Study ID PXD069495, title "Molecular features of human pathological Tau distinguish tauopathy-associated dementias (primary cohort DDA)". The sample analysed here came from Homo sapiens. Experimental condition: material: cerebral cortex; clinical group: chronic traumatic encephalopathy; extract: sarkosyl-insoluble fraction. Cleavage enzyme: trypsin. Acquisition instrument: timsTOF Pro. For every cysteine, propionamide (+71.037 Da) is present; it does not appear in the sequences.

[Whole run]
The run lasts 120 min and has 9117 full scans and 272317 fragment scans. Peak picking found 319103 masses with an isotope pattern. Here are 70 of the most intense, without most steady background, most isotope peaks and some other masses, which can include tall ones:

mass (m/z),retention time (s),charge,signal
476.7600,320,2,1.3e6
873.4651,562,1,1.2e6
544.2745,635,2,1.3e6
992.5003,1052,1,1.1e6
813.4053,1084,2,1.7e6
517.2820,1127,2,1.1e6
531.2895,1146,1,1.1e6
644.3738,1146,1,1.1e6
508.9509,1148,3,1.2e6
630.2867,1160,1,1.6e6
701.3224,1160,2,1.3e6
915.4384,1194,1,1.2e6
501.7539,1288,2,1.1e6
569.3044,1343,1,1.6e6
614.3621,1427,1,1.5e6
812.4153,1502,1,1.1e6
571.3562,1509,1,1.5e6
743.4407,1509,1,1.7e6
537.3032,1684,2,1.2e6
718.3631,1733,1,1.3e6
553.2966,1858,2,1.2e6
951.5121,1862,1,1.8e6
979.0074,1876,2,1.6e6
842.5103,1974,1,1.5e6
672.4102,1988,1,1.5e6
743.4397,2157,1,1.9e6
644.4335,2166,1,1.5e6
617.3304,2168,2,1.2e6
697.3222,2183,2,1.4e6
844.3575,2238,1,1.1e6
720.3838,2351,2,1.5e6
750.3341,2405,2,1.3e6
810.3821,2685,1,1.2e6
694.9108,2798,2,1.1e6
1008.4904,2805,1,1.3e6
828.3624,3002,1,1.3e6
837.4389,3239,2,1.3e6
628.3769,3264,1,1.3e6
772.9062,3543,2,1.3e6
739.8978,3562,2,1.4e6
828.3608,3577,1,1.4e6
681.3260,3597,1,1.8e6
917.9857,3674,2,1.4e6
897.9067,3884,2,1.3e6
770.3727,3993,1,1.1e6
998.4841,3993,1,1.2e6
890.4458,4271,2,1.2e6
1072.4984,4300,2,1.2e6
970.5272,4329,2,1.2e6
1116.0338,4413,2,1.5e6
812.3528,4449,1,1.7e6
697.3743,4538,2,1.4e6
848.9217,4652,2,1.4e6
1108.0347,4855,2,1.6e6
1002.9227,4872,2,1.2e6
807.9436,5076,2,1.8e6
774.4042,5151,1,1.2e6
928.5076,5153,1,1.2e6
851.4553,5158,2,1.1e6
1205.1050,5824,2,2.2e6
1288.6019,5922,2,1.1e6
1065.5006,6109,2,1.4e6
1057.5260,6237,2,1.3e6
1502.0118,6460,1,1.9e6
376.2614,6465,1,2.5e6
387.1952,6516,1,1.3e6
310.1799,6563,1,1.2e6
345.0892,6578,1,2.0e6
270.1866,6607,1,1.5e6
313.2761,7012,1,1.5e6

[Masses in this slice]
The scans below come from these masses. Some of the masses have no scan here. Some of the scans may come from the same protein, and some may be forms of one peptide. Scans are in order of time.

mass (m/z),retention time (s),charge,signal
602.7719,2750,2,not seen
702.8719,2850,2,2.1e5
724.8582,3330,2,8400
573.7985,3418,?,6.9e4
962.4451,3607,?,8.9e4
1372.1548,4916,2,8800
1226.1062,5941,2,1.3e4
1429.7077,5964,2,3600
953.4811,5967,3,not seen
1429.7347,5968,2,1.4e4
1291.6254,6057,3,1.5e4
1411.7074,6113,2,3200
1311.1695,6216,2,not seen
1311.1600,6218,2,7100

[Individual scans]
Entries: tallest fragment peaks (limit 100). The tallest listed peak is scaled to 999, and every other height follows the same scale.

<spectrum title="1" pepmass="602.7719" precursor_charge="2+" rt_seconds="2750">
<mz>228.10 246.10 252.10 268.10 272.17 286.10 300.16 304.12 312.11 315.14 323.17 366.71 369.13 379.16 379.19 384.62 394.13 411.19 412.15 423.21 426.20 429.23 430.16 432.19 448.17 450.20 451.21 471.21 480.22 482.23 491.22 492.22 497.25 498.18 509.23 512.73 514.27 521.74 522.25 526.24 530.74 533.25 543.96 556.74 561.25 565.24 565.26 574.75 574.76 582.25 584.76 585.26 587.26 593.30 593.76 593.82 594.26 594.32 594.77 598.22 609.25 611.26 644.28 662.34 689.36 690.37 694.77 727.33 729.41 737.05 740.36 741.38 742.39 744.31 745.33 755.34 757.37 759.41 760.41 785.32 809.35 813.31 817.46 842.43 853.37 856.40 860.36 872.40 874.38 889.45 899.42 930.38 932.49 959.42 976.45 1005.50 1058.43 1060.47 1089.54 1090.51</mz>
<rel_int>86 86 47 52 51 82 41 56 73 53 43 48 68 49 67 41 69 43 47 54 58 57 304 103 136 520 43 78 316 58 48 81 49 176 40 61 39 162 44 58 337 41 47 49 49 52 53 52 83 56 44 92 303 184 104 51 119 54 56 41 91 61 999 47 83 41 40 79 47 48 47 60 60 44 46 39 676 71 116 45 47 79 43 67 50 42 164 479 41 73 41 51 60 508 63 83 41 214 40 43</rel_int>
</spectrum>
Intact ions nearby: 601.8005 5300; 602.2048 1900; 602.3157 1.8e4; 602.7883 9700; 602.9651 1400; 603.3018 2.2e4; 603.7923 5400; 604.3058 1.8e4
Top candidate: GSTSDLGHCEK
Reliability: 0.99
Protein: Bifunctional phosphoribosylaminoimidazole carboxylase/phosphoribosylaminoimidazole succinocarboxamide synthetase (PAICS, P22234)
Fragment ions: 228.10 [b3-H2O+] | 286.10 [int TSD-H2O] | 304.12 [int TSD] | 312.11 [int HC] | 369.13 [int GHC] | 379.19 [y6++] | 430.16 [b5-H2O+] | 432.19 [y3-H2O+] | 448.17 [b5+] | 450.20 [y3+] | 471.21 [y8-H2O++] | 480.22 [y8++] | 521.74 [y9-H2O++] | 530.74 [y9++] | 533.25 [a6+] | 561.25 [b6+] | 565.26 [y10-H2O++] | 587.26 [y4+] | 593.76 [precursor-H2O++] | 594.26 [precursor-NH3++] | 644.28 [y5+] | 727.33 [a8+] | 755.34 [b8+] | 757.37 [y6+] | 872.40 [y7+] | 959.42 [y8+] | 1058.43 [b10+] | 1060.47 [y9+]

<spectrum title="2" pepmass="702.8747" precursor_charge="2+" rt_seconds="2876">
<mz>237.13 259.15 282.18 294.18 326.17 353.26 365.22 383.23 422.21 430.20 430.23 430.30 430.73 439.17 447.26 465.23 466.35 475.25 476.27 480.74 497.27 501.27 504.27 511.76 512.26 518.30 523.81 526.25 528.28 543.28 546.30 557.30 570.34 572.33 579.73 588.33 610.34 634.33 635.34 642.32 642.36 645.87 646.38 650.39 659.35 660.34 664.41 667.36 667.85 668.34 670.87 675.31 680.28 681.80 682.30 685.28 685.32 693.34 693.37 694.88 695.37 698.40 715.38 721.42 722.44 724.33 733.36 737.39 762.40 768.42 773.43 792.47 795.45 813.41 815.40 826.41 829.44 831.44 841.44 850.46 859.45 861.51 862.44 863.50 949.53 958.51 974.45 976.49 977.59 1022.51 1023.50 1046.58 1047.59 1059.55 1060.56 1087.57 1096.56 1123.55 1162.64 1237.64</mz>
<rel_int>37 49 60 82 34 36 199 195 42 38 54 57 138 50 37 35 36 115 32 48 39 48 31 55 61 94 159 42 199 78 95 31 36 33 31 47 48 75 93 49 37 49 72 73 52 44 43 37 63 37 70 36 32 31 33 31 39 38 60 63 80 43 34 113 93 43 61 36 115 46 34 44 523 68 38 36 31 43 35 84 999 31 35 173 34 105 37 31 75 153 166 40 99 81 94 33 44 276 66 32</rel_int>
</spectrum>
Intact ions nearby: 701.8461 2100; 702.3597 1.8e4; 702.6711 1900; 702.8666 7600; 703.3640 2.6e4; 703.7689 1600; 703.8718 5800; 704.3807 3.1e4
Top candidate: APITYPQGLAM[+15.9949]AR
Reliability: 0.99
Protein: Ras-related C3 botulinum toxin substrate 3 (RAC3, P60763)
Fragment ions: 282.18 [b3+] | 365.22 [b4-H2O+] | 383.23 [b4+] | 430.23 [y8++] | 475.25 [int PITY] | 511.76 [y9++] | 512.26 [y9++ isotope] | 518.30 [a5+] | 528.28 [b5-H2O+] | 546.30 [b5+] | 570.34 [y6-CH4SO+] | 634.33 [y6+] | 667.36 [y12++] | 698.40 [y7-CH4SO+] | 762.40 [y7+] | 859.45 [y8+] | 1022.51 [y9+] | 1123.55 [y10+]

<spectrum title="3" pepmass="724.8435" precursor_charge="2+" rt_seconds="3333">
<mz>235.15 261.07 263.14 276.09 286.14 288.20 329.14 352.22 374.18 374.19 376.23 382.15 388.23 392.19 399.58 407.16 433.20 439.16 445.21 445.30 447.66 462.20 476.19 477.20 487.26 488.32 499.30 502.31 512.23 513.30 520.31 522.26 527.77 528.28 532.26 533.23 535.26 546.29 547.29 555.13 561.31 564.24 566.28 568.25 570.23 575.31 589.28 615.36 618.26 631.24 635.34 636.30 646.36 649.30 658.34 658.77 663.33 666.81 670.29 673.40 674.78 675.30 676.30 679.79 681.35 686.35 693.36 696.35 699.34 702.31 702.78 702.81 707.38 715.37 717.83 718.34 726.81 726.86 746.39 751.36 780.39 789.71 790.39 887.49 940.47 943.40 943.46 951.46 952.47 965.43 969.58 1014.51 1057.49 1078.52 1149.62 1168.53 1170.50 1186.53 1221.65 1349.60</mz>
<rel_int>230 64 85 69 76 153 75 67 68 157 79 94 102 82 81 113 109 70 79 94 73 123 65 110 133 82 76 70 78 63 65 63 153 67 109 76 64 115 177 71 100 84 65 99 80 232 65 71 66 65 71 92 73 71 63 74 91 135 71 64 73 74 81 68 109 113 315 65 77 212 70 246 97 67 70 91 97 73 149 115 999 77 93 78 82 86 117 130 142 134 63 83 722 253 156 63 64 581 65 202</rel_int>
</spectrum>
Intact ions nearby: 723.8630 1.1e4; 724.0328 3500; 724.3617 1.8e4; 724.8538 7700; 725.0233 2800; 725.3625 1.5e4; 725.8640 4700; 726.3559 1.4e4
Top candidate: VYENYSFEELR
Reliability: 0.99
Protein: E3 ubiquitin-protein ligase MYCBP2 (MYCBP2, O75592)
Fragment ions: 235.15 [a2+] | 263.14 [b2+] | 288.20 [y2+] | 392.19 [b3+] | 407.16 [int YEN] | 528.28 [y4-H2O+] | 546.29 [y4+] | 675.30 [y10++] | 693.36 [y5+] | 780.39 [y6+] | 943.46 [y7+] | 1057.49 [y8+] | 1168.53 [y9-H2O+] | 1186.53 [y9+] | 1349.60 [y10+]

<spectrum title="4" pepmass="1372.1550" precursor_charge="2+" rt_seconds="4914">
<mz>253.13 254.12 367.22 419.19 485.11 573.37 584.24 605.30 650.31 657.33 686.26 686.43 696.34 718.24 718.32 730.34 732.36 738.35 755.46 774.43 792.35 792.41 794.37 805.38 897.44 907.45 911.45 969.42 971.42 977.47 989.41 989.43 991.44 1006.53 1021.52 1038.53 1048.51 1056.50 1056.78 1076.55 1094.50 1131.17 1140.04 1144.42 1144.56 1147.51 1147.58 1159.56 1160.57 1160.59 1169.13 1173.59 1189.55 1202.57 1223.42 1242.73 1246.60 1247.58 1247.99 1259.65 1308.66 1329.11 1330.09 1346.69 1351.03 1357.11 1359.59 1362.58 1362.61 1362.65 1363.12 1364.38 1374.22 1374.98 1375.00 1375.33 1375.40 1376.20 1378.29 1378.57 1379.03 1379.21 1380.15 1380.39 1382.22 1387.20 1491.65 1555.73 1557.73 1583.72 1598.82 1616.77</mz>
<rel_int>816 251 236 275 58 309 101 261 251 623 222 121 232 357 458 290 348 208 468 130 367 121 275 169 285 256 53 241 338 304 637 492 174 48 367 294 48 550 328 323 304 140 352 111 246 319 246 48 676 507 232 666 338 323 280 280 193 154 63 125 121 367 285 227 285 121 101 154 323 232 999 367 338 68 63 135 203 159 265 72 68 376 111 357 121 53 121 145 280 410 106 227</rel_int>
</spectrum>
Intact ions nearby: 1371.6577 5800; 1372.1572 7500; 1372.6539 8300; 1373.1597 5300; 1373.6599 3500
Top candidate: unknown

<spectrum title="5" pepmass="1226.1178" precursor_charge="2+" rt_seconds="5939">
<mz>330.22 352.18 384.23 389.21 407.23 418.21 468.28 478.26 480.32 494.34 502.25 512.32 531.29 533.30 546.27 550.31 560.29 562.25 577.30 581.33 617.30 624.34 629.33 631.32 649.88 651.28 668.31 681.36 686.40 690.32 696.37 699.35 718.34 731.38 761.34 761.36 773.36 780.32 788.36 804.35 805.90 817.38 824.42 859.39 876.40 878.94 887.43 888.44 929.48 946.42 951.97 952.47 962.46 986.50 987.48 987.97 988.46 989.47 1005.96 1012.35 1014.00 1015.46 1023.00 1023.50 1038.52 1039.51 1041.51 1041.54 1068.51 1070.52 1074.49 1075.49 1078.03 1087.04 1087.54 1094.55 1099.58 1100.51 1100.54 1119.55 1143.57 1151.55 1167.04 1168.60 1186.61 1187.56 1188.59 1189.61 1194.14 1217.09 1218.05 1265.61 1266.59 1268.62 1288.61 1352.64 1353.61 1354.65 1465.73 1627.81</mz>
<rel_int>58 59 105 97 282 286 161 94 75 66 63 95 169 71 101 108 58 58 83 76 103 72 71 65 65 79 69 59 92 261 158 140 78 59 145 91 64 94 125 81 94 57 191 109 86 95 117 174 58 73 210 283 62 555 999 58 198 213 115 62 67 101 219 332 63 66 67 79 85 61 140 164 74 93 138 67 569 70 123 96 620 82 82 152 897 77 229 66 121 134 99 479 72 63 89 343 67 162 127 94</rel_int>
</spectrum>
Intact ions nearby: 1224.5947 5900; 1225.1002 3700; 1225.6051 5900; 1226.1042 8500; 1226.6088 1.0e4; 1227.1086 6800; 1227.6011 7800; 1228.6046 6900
Top candidate: LPSGLGCSTVLSPEGSAQFAAQIF
Reliability: 0.90
Protein: Bifunctional phosphoribosylaminoimidazole carboxylase/phosphoribosylaminoimidazole succinocarboxamide synthetase (PAICS, P22234)
Fragment ions: 407.23 [y3+] | 468.28 [b5+] | 478.26 [y4+] | 696.37 [y6+] | 699.35 [b7+] | 824.42 [y7+] | 887.43 [b9+] | 986.50 [b10+] | 1039.51 [y10+] | 1099.58 [b11+] | 1151.55 [y11-NH3+] | 1168.60 [b12-H2O+] | 1186.61 [b12+] | 1217.09 [precursor-H2O++] | 1265.61 [y12+] | 1352.64 [y13+] | 1465.73 [y14+] | 1627.81 [b17+]

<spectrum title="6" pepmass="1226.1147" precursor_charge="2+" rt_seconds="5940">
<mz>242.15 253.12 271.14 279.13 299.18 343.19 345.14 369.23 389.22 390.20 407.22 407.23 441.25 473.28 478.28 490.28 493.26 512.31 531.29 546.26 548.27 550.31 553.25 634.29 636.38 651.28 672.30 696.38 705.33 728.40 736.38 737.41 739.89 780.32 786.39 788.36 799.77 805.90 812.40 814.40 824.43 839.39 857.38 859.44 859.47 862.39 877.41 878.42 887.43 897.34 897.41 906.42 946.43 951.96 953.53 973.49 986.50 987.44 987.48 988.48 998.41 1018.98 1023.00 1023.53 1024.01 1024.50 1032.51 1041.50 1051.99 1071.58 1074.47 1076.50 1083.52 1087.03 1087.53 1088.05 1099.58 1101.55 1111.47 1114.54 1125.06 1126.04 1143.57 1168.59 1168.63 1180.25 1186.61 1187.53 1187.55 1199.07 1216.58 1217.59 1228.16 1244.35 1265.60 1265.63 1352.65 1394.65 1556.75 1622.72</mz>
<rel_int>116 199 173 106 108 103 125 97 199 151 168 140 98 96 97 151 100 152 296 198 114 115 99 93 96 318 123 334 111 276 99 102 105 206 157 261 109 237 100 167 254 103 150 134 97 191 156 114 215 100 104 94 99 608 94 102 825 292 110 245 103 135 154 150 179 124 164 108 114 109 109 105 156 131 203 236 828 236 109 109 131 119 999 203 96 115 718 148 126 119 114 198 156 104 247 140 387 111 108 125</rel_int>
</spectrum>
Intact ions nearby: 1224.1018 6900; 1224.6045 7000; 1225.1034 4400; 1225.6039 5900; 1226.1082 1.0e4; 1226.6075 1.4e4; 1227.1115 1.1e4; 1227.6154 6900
The same precursor as scan 5 and at about the same time. Shared peaks include scan 5's b10+, b11+, b12+, y3+, y6+, y7+, y12+ and y13+.
Top candidate: LPSGLGCSTVLSPEGSAQFAAQIF
Reliability: 0.90
Protein: Bifunctional phosphoribosylaminoimidazole carboxylase/phosphoribosylaminoimidazole succinocarboxamide synthetase (PAICS, P22234)
Fragment ions: 345.14 [int EGSA] | 389.22 [y3-H2O+] | 390.20 [y3-NH3+] | 407.23 [y3+] | 696.38 [y6+] | 786.39 [b8+] | 824.43 [y7+] | 859.44 [a9+] | 878.42 [y8-NH3+] | 887.43 [b9+] | 986.50 [b10+] | 1099.58 [b11+] | 1168.59 [b12-H2O+] | 1186.61 [b12+] | 1217.59 [precursor-NH3++] | 1265.63 [y12+] | 1352.65 [y13+] | 1556.75 [b16+]

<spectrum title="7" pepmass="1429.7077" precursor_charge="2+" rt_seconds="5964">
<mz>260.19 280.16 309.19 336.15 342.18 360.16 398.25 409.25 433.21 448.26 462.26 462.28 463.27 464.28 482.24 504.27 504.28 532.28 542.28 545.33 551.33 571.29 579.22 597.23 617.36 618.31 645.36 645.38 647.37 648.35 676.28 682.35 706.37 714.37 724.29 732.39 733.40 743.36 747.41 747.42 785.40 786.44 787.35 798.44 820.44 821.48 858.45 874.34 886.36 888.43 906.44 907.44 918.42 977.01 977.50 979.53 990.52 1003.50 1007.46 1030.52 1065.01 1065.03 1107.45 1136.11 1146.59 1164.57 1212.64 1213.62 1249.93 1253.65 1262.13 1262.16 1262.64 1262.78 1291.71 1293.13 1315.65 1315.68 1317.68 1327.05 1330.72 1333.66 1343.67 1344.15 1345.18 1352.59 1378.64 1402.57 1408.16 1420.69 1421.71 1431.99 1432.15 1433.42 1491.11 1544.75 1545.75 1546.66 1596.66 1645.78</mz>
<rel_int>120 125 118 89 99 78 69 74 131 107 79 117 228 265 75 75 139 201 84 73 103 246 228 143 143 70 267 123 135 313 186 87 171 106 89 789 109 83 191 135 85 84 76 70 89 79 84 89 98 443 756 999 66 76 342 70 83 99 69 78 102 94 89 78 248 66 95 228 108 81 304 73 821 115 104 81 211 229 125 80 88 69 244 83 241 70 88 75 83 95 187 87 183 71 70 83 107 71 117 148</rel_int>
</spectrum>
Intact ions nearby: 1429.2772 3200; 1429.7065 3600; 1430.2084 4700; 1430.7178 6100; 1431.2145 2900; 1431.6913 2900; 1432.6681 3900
Top candidate: TAYPVISCPPLTPDWGVQDVWSSLR
Reliability: 0.99
Protein: Bifunctional phosphoribosylaminoimidazole carboxylase/phosphoribosylaminoimidazole succinocarboxamide synthetase (PAICS, P22234)
Fragment ions: 336.15 [b3+] | 409.25 [int PPLT] | 433.21 [b4+] | 462.26 [y4+] | 482.24 [int CPPL] | 504.28 [a5+] | 532.28 [b5+] | 571.29 [int PVISC] | 617.36 [a6+] | 645.36 [b6+] | 648.35 [y5+] | 714.37 [b7-H2O+] | 732.39 [b7+] | 747.42 [y6+] | 888.43 [b8-H2O+] | 906.44 [b8+] | 977.01 [y17++] | 990.52 [y8+] | 1003.50 [b9+] | 1146.59 [y10+] | 1213.62 [b11+] | 1253.65 [y22-NH3++] | 1262.13 [y22++] | 1262.64 [y22++ isotope] | 1315.65 [y11-NH3+] | 1343.67 [y23++] | 1420.69 [precursor-H2O++] | 1544.75 [y13+] | 1545.75 [y13+ isotope] | 1645.78 [y14+]

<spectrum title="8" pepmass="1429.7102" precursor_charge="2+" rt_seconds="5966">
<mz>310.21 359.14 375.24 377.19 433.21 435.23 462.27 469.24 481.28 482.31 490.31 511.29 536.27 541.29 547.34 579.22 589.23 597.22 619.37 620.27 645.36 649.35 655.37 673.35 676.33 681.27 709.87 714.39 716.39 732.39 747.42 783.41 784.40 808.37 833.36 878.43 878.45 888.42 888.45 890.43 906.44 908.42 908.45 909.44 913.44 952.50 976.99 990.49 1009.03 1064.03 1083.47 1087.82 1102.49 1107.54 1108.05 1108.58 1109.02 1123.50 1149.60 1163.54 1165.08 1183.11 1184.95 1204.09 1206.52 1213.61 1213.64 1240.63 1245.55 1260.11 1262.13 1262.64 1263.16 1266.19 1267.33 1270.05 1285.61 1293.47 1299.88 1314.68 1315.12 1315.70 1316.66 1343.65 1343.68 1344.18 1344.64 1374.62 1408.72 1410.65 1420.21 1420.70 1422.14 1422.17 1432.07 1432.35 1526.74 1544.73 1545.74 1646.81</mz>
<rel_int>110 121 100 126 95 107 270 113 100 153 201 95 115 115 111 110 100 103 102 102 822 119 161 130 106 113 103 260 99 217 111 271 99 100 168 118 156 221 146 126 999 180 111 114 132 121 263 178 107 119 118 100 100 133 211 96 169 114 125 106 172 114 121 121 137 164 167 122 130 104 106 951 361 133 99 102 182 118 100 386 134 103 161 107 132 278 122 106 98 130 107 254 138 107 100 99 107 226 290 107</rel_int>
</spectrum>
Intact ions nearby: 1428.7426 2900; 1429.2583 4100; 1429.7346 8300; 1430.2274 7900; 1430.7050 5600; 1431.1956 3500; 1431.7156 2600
Same precursor as scan 7 and at about the same time. Shared peaks include scan 7's b11+, y4+, y6+, y8+, y13+, y17++, y22++ and y23++.
Top candidate: TAYPVISCPPLTPDWGVQDVWSSLR
Reliability: 0.99
Protein: Bifunctional phosphoribosylaminoimidazole carboxylase/phosphoribosylaminoimidazole succinocarboxamide synthetase (PAICS, P22234)
Fragment ions: 310.21 [int PVI] | 375.24 [y3+] | 433.21 [b4+] | 462.27 [y4+] | 645.36 [b6+] | 714.39 [b7-H2O+] | 732.39 [b7+] | 747.42 [y6+] | 888.42 [b8-H2O+] | 906.44 [b8+] | 976.99 [y17++] | 990.49 [y8+] | 1064.03 [y18++] | 1107.54 [y19++] | 1108.05 [y19++ isotope] | 1213.61 [y21++] | 1213.64 [b11+] | 1262.13 [y22++] | 1314.68 [b12+] | 1343.68 [y23++] | 1344.18 [y23++ isotope] | 1420.70 [precursor-H2O++] | 1526.74 [b14+] | 1544.73 [y13+] | 1545.74 [y13+ isotope]

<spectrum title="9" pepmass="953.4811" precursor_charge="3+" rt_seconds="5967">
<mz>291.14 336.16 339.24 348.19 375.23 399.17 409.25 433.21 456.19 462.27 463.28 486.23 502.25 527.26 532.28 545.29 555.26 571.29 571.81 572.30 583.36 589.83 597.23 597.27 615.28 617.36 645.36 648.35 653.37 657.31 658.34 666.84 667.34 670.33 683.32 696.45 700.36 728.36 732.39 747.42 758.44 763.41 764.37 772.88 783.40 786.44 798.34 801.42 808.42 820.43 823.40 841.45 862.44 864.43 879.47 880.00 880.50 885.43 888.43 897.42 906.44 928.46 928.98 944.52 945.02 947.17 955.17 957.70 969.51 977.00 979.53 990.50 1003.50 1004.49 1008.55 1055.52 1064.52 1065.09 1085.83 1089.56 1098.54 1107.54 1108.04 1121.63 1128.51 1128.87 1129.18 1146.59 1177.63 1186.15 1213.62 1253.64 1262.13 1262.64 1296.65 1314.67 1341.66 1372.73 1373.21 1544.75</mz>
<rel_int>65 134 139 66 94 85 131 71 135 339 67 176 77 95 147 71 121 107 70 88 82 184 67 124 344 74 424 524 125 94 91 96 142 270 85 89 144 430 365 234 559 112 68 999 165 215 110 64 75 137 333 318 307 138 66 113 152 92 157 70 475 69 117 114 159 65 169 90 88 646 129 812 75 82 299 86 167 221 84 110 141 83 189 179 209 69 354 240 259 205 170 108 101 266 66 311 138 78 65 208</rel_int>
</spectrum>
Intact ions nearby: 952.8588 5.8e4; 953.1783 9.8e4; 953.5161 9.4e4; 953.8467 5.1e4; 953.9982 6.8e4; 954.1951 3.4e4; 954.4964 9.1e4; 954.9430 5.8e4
The same neutral mass as scan 8, in a different charge state and at about the same time. The peaks in common include scan 8's y3+, y4+, y6+, y8+, y13+, y17++, y19++ and y22++.
Top candidate: TAYPVISCPPLTPDWGVQDVWSSLR
Reliability: 0.99
Protein: Bifunctional phosphoribosylaminoimidazole carboxylase/phosphoribosylaminoimidazole succinocarboxamide synthetase (PAICS, P22234)
Fragment ions: 336.16 [b3+] | 375.23 [y3+] | 399.17 [int PDW] | 409.25 [int PPLT] | 433.21 [b4+] | 456.19 [int SCPP] | 462.27 [y4+] | 532.28 [b5+] | 545.29 [y9++] | 555.26 [int PDWGV] | 571.29 [int PVISC] | 617.36 [a6+] | 645.36 [b6+] | 648.35 [y5+] | 666.84 [y11++] | 732.39 [b7+] | 747.42 [y6+] | 764.37 [y13-NH3++] | 772.88 [y13++] | 823.40 [y14++] | 862.44 [y7+] | 888.43 [b8-H2O+] | 906.44 [b8+] | 928.46 [y16++] | 977.00 [y17++] | 990.50 [y8+] | 1003.50 [b9+] | 1055.52 [y18-NH3++] | 1089.56 [y9+] | 1098.54 [y19-H2O++] | 1107.54 [y19++] | 1108.04 [y19++ isotope] | 1146.59 [y10+] | 1213.62 [b11+] | 1253.64 [y22-NH3++] | 1262.13 [y22++] | 1296.65 [b12-H2O+] | 1314.67 [b12+] | 1544.75 [y13+]

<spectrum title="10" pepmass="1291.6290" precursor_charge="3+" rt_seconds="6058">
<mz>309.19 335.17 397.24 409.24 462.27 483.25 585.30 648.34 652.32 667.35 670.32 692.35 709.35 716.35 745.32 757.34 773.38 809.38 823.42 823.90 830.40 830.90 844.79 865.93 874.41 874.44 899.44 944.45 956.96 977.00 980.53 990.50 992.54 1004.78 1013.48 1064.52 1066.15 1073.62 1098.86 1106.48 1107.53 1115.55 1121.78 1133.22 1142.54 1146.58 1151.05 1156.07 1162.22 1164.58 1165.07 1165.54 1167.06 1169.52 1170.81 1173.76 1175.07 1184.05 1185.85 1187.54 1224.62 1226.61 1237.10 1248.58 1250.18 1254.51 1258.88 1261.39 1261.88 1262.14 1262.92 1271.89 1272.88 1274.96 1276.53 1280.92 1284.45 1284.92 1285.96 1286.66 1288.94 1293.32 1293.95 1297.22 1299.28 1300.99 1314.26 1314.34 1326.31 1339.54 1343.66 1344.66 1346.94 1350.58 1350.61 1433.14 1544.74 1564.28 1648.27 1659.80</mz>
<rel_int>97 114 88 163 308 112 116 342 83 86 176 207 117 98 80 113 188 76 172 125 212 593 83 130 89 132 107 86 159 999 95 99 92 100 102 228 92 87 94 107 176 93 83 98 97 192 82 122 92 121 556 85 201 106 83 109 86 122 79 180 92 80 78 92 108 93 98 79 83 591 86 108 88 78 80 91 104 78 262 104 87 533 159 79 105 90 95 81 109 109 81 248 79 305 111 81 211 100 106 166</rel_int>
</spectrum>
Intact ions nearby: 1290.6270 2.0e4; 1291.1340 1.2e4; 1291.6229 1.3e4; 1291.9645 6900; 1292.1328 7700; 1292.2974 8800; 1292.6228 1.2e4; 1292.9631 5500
Compared with scan 9, this peptide measures about 1014.44 Da heavier. The peaks in common include scan 9's y4+, y5+, y8+, y10+, y13+, y17++, y19++ and y22++. Moved by the same mass: that scan's b3+ to 1350.61 (b14+ here), b6+ to 1659.80 (b17+ here).
Top candidate: SN[+0.9840]GLGPVMSGNTAYPVISCPPLTPDWGVQDVWSSLR
Reliability: 0.75
Not ruled out: SNGLGPVMSGN[+0.9840]TAYPVISCPPLTPDWGVQDVWSSLR (confidence 0.05)
Protein: Bifunctional phosphoribosylaminoimidazole carboxylase/phosphoribosylaminoimidazole succinocarboxamide synthetase (PAICS, P22234), if the peptide is right
Fragment ions (top candidate): 397.24 [int PVIS] | 409.24 [int PPLT] | 462.27 [y4+] | 648.34 [y5+] | 757.34 [b8+] | 977.00 [y17++] | 990.50 [y8+] | 1107.53 [y19++] | 1146.58 [y10+] | 1169.52 [b13-H2O+] | 1187.54 [b13+] | 1262.14 [y22++] | 1285.96 [precursor-NH3+++] | 1343.66 [y23++] | 1350.61 [b14+] | 1544.74 [y13+] | 1659.80 [b17+]

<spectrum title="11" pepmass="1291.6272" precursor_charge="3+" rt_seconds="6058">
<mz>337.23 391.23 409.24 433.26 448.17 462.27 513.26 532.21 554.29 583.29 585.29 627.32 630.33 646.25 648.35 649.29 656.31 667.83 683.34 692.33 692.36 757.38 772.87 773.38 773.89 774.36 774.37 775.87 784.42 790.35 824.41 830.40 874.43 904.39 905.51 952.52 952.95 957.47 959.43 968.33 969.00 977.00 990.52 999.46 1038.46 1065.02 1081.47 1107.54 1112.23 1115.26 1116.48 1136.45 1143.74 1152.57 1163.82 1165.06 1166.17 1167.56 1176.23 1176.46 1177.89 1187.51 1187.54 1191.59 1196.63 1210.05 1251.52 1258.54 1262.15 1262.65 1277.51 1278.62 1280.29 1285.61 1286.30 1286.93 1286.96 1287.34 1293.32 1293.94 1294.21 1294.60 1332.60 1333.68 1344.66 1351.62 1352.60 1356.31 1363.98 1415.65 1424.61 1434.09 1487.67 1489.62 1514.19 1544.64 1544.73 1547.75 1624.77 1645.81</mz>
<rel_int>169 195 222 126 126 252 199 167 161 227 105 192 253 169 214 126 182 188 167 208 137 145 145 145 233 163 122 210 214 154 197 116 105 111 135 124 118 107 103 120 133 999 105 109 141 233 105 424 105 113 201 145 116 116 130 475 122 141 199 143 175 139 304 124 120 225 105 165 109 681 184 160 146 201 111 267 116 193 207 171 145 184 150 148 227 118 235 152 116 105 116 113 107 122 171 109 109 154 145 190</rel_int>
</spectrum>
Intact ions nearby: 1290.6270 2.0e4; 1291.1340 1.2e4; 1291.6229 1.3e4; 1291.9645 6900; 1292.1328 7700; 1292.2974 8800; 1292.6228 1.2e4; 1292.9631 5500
Relative to scan 9, the neutral mass is about 1014.44 Da heavier. The peaks in common include scan 9's y4+, y5+, y13+, y13++, y17++, y19++ and y22++.
Top candidate: SN[+0.9840]GLGPVMSGNTAYPVISCPPLTPDWGVQDVWSSLR
Reliability: 0.65
Not ruled out: SNGLGPVMSGN[+0.9840]TAYPVISCPPLTPDWGVQDVWSSLR (confidence 0.20)
Protein: Bifunctional phosphoribosylaminoimidazole carboxylase/phosphoribosylaminoimidazole succinocarboxamide synthetase (PAICS, P22234), if the peptide is right
Fragment ions (top candidate): 462.27 [y4+] | 630.33 [y5-H2O+] | 648.35 [y5+] | 772.87 [y13++] | 977.00 [y17++] | 1107.54 [y19++] | 1116.48 [b12+] | 1187.54 [b13+] | 1262.15 [y22++] | 1285.61 [precursor-H2O+++] | 1332.60 [b14-H2O+] | 1544.73 [y13+] | 1645.81 [y14+]

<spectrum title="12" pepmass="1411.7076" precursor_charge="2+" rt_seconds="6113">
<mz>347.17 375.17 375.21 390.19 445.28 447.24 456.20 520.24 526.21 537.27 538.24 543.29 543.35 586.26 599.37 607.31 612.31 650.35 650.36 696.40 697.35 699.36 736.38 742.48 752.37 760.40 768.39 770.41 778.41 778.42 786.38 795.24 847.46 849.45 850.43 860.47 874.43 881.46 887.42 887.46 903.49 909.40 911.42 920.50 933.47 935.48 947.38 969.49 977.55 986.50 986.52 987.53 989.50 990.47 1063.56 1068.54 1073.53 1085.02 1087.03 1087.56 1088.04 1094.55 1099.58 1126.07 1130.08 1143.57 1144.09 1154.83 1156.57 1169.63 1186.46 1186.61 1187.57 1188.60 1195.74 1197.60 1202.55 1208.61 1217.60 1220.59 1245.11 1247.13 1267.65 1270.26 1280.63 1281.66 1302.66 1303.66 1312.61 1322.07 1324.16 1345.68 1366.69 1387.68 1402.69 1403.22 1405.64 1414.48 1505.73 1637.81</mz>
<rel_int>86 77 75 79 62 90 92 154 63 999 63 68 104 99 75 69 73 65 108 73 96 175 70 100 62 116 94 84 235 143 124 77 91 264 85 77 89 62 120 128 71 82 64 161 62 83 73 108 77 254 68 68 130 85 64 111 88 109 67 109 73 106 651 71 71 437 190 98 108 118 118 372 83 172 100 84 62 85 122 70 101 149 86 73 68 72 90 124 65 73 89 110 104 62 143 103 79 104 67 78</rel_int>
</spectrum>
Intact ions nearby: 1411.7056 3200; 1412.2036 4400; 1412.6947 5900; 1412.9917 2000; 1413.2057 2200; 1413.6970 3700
Relative to scan 5, this peptide measures about 371.18 Da heavier. The peaks in common include that scan's b7+, b9+, b10+, b11+ and b12+. Shifted by that mass: that scan's y3+ to 778.41 (y7+ here), y4+ to 849.45 (y8+ here).
Top candidate: LPSGLGCSTVLSPEGSAQFAAQIFGLSN
Reliability: 0.90
Protein: Bifunctional phosphoribosylaminoimidazole carboxylase/phosphoribosylaminoimidazole succinocarboxamide synthetase (PAICS, P22234)
Fragment ions: 347.17 [int AQF] | 520.24 [y5-NH3+] | 537.27 [y5+] | 650.35 [y6+] | 699.36 [b7+] | 760.40 [y7-H2O+] | 778.41 [y7+] | 786.38 [b8+] | 849.45 [y8+] | 887.42 [b9+] | 920.50 [y9+] | 986.50 [b10+] | 1099.58 [b11+] | 1186.61 [b12+] | 1402.69 [precursor-H2O++]

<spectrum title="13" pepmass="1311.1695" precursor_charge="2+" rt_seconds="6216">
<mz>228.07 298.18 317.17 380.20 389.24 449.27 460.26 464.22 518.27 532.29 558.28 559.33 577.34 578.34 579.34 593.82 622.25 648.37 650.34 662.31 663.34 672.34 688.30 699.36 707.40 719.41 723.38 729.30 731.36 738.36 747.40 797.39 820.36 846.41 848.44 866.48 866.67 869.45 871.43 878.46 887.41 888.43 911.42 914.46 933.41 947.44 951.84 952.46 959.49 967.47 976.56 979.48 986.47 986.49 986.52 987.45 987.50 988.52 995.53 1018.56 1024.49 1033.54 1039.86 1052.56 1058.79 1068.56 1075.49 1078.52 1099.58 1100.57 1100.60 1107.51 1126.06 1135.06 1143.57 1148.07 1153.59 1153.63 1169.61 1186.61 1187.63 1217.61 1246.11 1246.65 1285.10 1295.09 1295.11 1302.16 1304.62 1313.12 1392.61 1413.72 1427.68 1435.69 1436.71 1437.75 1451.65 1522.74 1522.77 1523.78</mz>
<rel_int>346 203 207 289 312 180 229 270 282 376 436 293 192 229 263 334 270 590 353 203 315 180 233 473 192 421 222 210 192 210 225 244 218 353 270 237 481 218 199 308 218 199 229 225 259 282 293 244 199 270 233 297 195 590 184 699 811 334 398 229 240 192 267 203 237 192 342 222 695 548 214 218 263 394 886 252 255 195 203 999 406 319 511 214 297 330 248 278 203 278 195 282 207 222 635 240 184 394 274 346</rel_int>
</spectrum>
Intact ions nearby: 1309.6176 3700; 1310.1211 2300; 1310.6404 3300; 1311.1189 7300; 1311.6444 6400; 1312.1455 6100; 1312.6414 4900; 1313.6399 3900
Relative to scan 5, the neutral mass is about 170.10 Da heavier. Recurring here: scan 5's b7+, b9+, b10+, b11+ and b12+. Moved by the same mass: scan 5's y3+ to 577.34 (y5+ here), y4+ to 648.37 (y6+ here), y6+ to 866.48 (y8+ here), y13+ to 1522.77 (y15+ here).
Top candidate: LPSGLGCSTVLSPEGSAQFAAQIFGL
Reliability: 0.90
Protein: Bifunctional phosphoribosylaminoimidazole carboxylase/phosphoribosylaminoimidazole succinocarboxamide synthetase (PAICS, P22234)
Fragment ions: 298.18 [b3+] | 449.27 [y4+] | 577.34 [y5+] | 648.37 [y6+] | 699.36 [b7+] | 719.41 [y7+] | 866.48 [y8+] | 887.41 [b9+] | 986.49 [b10+] | 1099.58 [b11+] | 1186.61 [b12+] | 1302.16 [precursor-H2O++] | 1522.77 [y15+] | 1523.78 [y15+ isotope]

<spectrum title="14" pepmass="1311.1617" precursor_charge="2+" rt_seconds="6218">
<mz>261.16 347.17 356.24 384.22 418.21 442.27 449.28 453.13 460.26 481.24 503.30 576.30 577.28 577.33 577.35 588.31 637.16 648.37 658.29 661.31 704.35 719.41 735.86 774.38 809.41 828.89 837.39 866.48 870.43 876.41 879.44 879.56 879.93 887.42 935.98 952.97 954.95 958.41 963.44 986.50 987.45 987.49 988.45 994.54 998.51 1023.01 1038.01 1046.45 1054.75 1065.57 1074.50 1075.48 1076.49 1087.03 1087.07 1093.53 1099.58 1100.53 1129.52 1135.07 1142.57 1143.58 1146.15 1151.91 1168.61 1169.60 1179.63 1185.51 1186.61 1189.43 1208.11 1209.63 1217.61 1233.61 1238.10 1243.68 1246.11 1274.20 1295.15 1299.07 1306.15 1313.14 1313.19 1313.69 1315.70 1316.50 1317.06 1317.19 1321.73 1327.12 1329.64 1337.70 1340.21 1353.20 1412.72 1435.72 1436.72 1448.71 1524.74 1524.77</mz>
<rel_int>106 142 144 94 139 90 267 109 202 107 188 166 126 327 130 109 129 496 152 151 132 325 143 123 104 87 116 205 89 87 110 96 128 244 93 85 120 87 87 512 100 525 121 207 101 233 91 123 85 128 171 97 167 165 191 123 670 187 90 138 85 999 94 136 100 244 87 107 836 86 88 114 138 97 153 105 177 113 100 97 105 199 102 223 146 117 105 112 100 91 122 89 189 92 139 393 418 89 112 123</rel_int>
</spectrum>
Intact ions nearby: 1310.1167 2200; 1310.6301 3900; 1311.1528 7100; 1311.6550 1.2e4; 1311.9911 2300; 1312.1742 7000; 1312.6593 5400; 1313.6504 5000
Same precursor as scan 13 and at about the same time. Shared peaks include that scan's b10+, b11+, b12+, y4+, y5+, y6+, y7+ and y8+.
Top candidate: LPSGLGCSTVLSPEGSAQFAAQIFGL
Reliability: 0.90
Protein: Bifunctional phosphoribosylaminoimidazole carboxylase/phosphoribosylaminoimidazole succinocarboxamide synthetase (PAICS, P22234)
Fragment ions: 347.17 [int AQF] | 384.22 [int AAQI] | 418.21 [int AQFA] | 449.28 [y4+] | 460.26 [int AQIF] | 577.33 [y5+] | 648.37 [y6+] | 719.41 [y7+] | 866.48 [y8+] | 887.42 [b9+] | 986.50 [b10+] | 987.49 [b10+ isotope] | 994.54 [y9+] | 1065.57 [y10+] | 1099.58 [b11+] | 1168.61 [b12-H2O+] | 1186.61 [b12+] | 1209.63 [y12+] | 1412.72 [b14+] | 1435.72 [y14+] | 1436.72 [y14+ isotope]

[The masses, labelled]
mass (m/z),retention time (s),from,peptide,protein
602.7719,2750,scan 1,GSTSDLGHCEK,PAICS
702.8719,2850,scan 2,APITYPQGLAM[+15.9949]AR,RAC3
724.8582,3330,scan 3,VYENYSFEELR,MYCBP2
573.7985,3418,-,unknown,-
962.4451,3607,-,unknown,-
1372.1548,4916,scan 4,unknown,-
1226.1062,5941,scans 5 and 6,LPSGLGCSTVLSPEGSAQFAAQIF,PAICS
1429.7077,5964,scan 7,TAYPVISCPPLTPDWGVQDVWSSLR,PAICS
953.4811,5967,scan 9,TAYPVISCPPLTPDWGVQDVWSSLR,PAICS
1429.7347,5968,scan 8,TAYPVISCPPLTPDWGVQDVWSSLR,PAICS
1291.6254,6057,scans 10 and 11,SN[+0.9840]GLGPVMSGNTAYPVISCPPLTPDWGVQDVWSSLR (uncertain),"PAICS, if the peptide is right"
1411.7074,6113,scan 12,LPSGLGCSTVLSPEGSAQFAAQIFGLSN,PAICS
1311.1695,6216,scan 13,LPSGLGCSTVLSPEGSAQFAAQIFGL,PAICS
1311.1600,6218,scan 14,LPSGLGCSTVLSPEGSAQFAAQIFGL,PAICS

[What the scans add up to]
- Scans 1, 5, 6, 7, 8, 9, 12, 13 and 14: 5 peptides of Bifunctional phosphoribosylaminoimidazole carboxylase/phosphoribosylaminoimidazole succinocarboxamide synthetase (PAICS, P22234). These scans cover residues 273-283 and 343-395 of its 425 residues. Scans 10 and 11 may belong here too.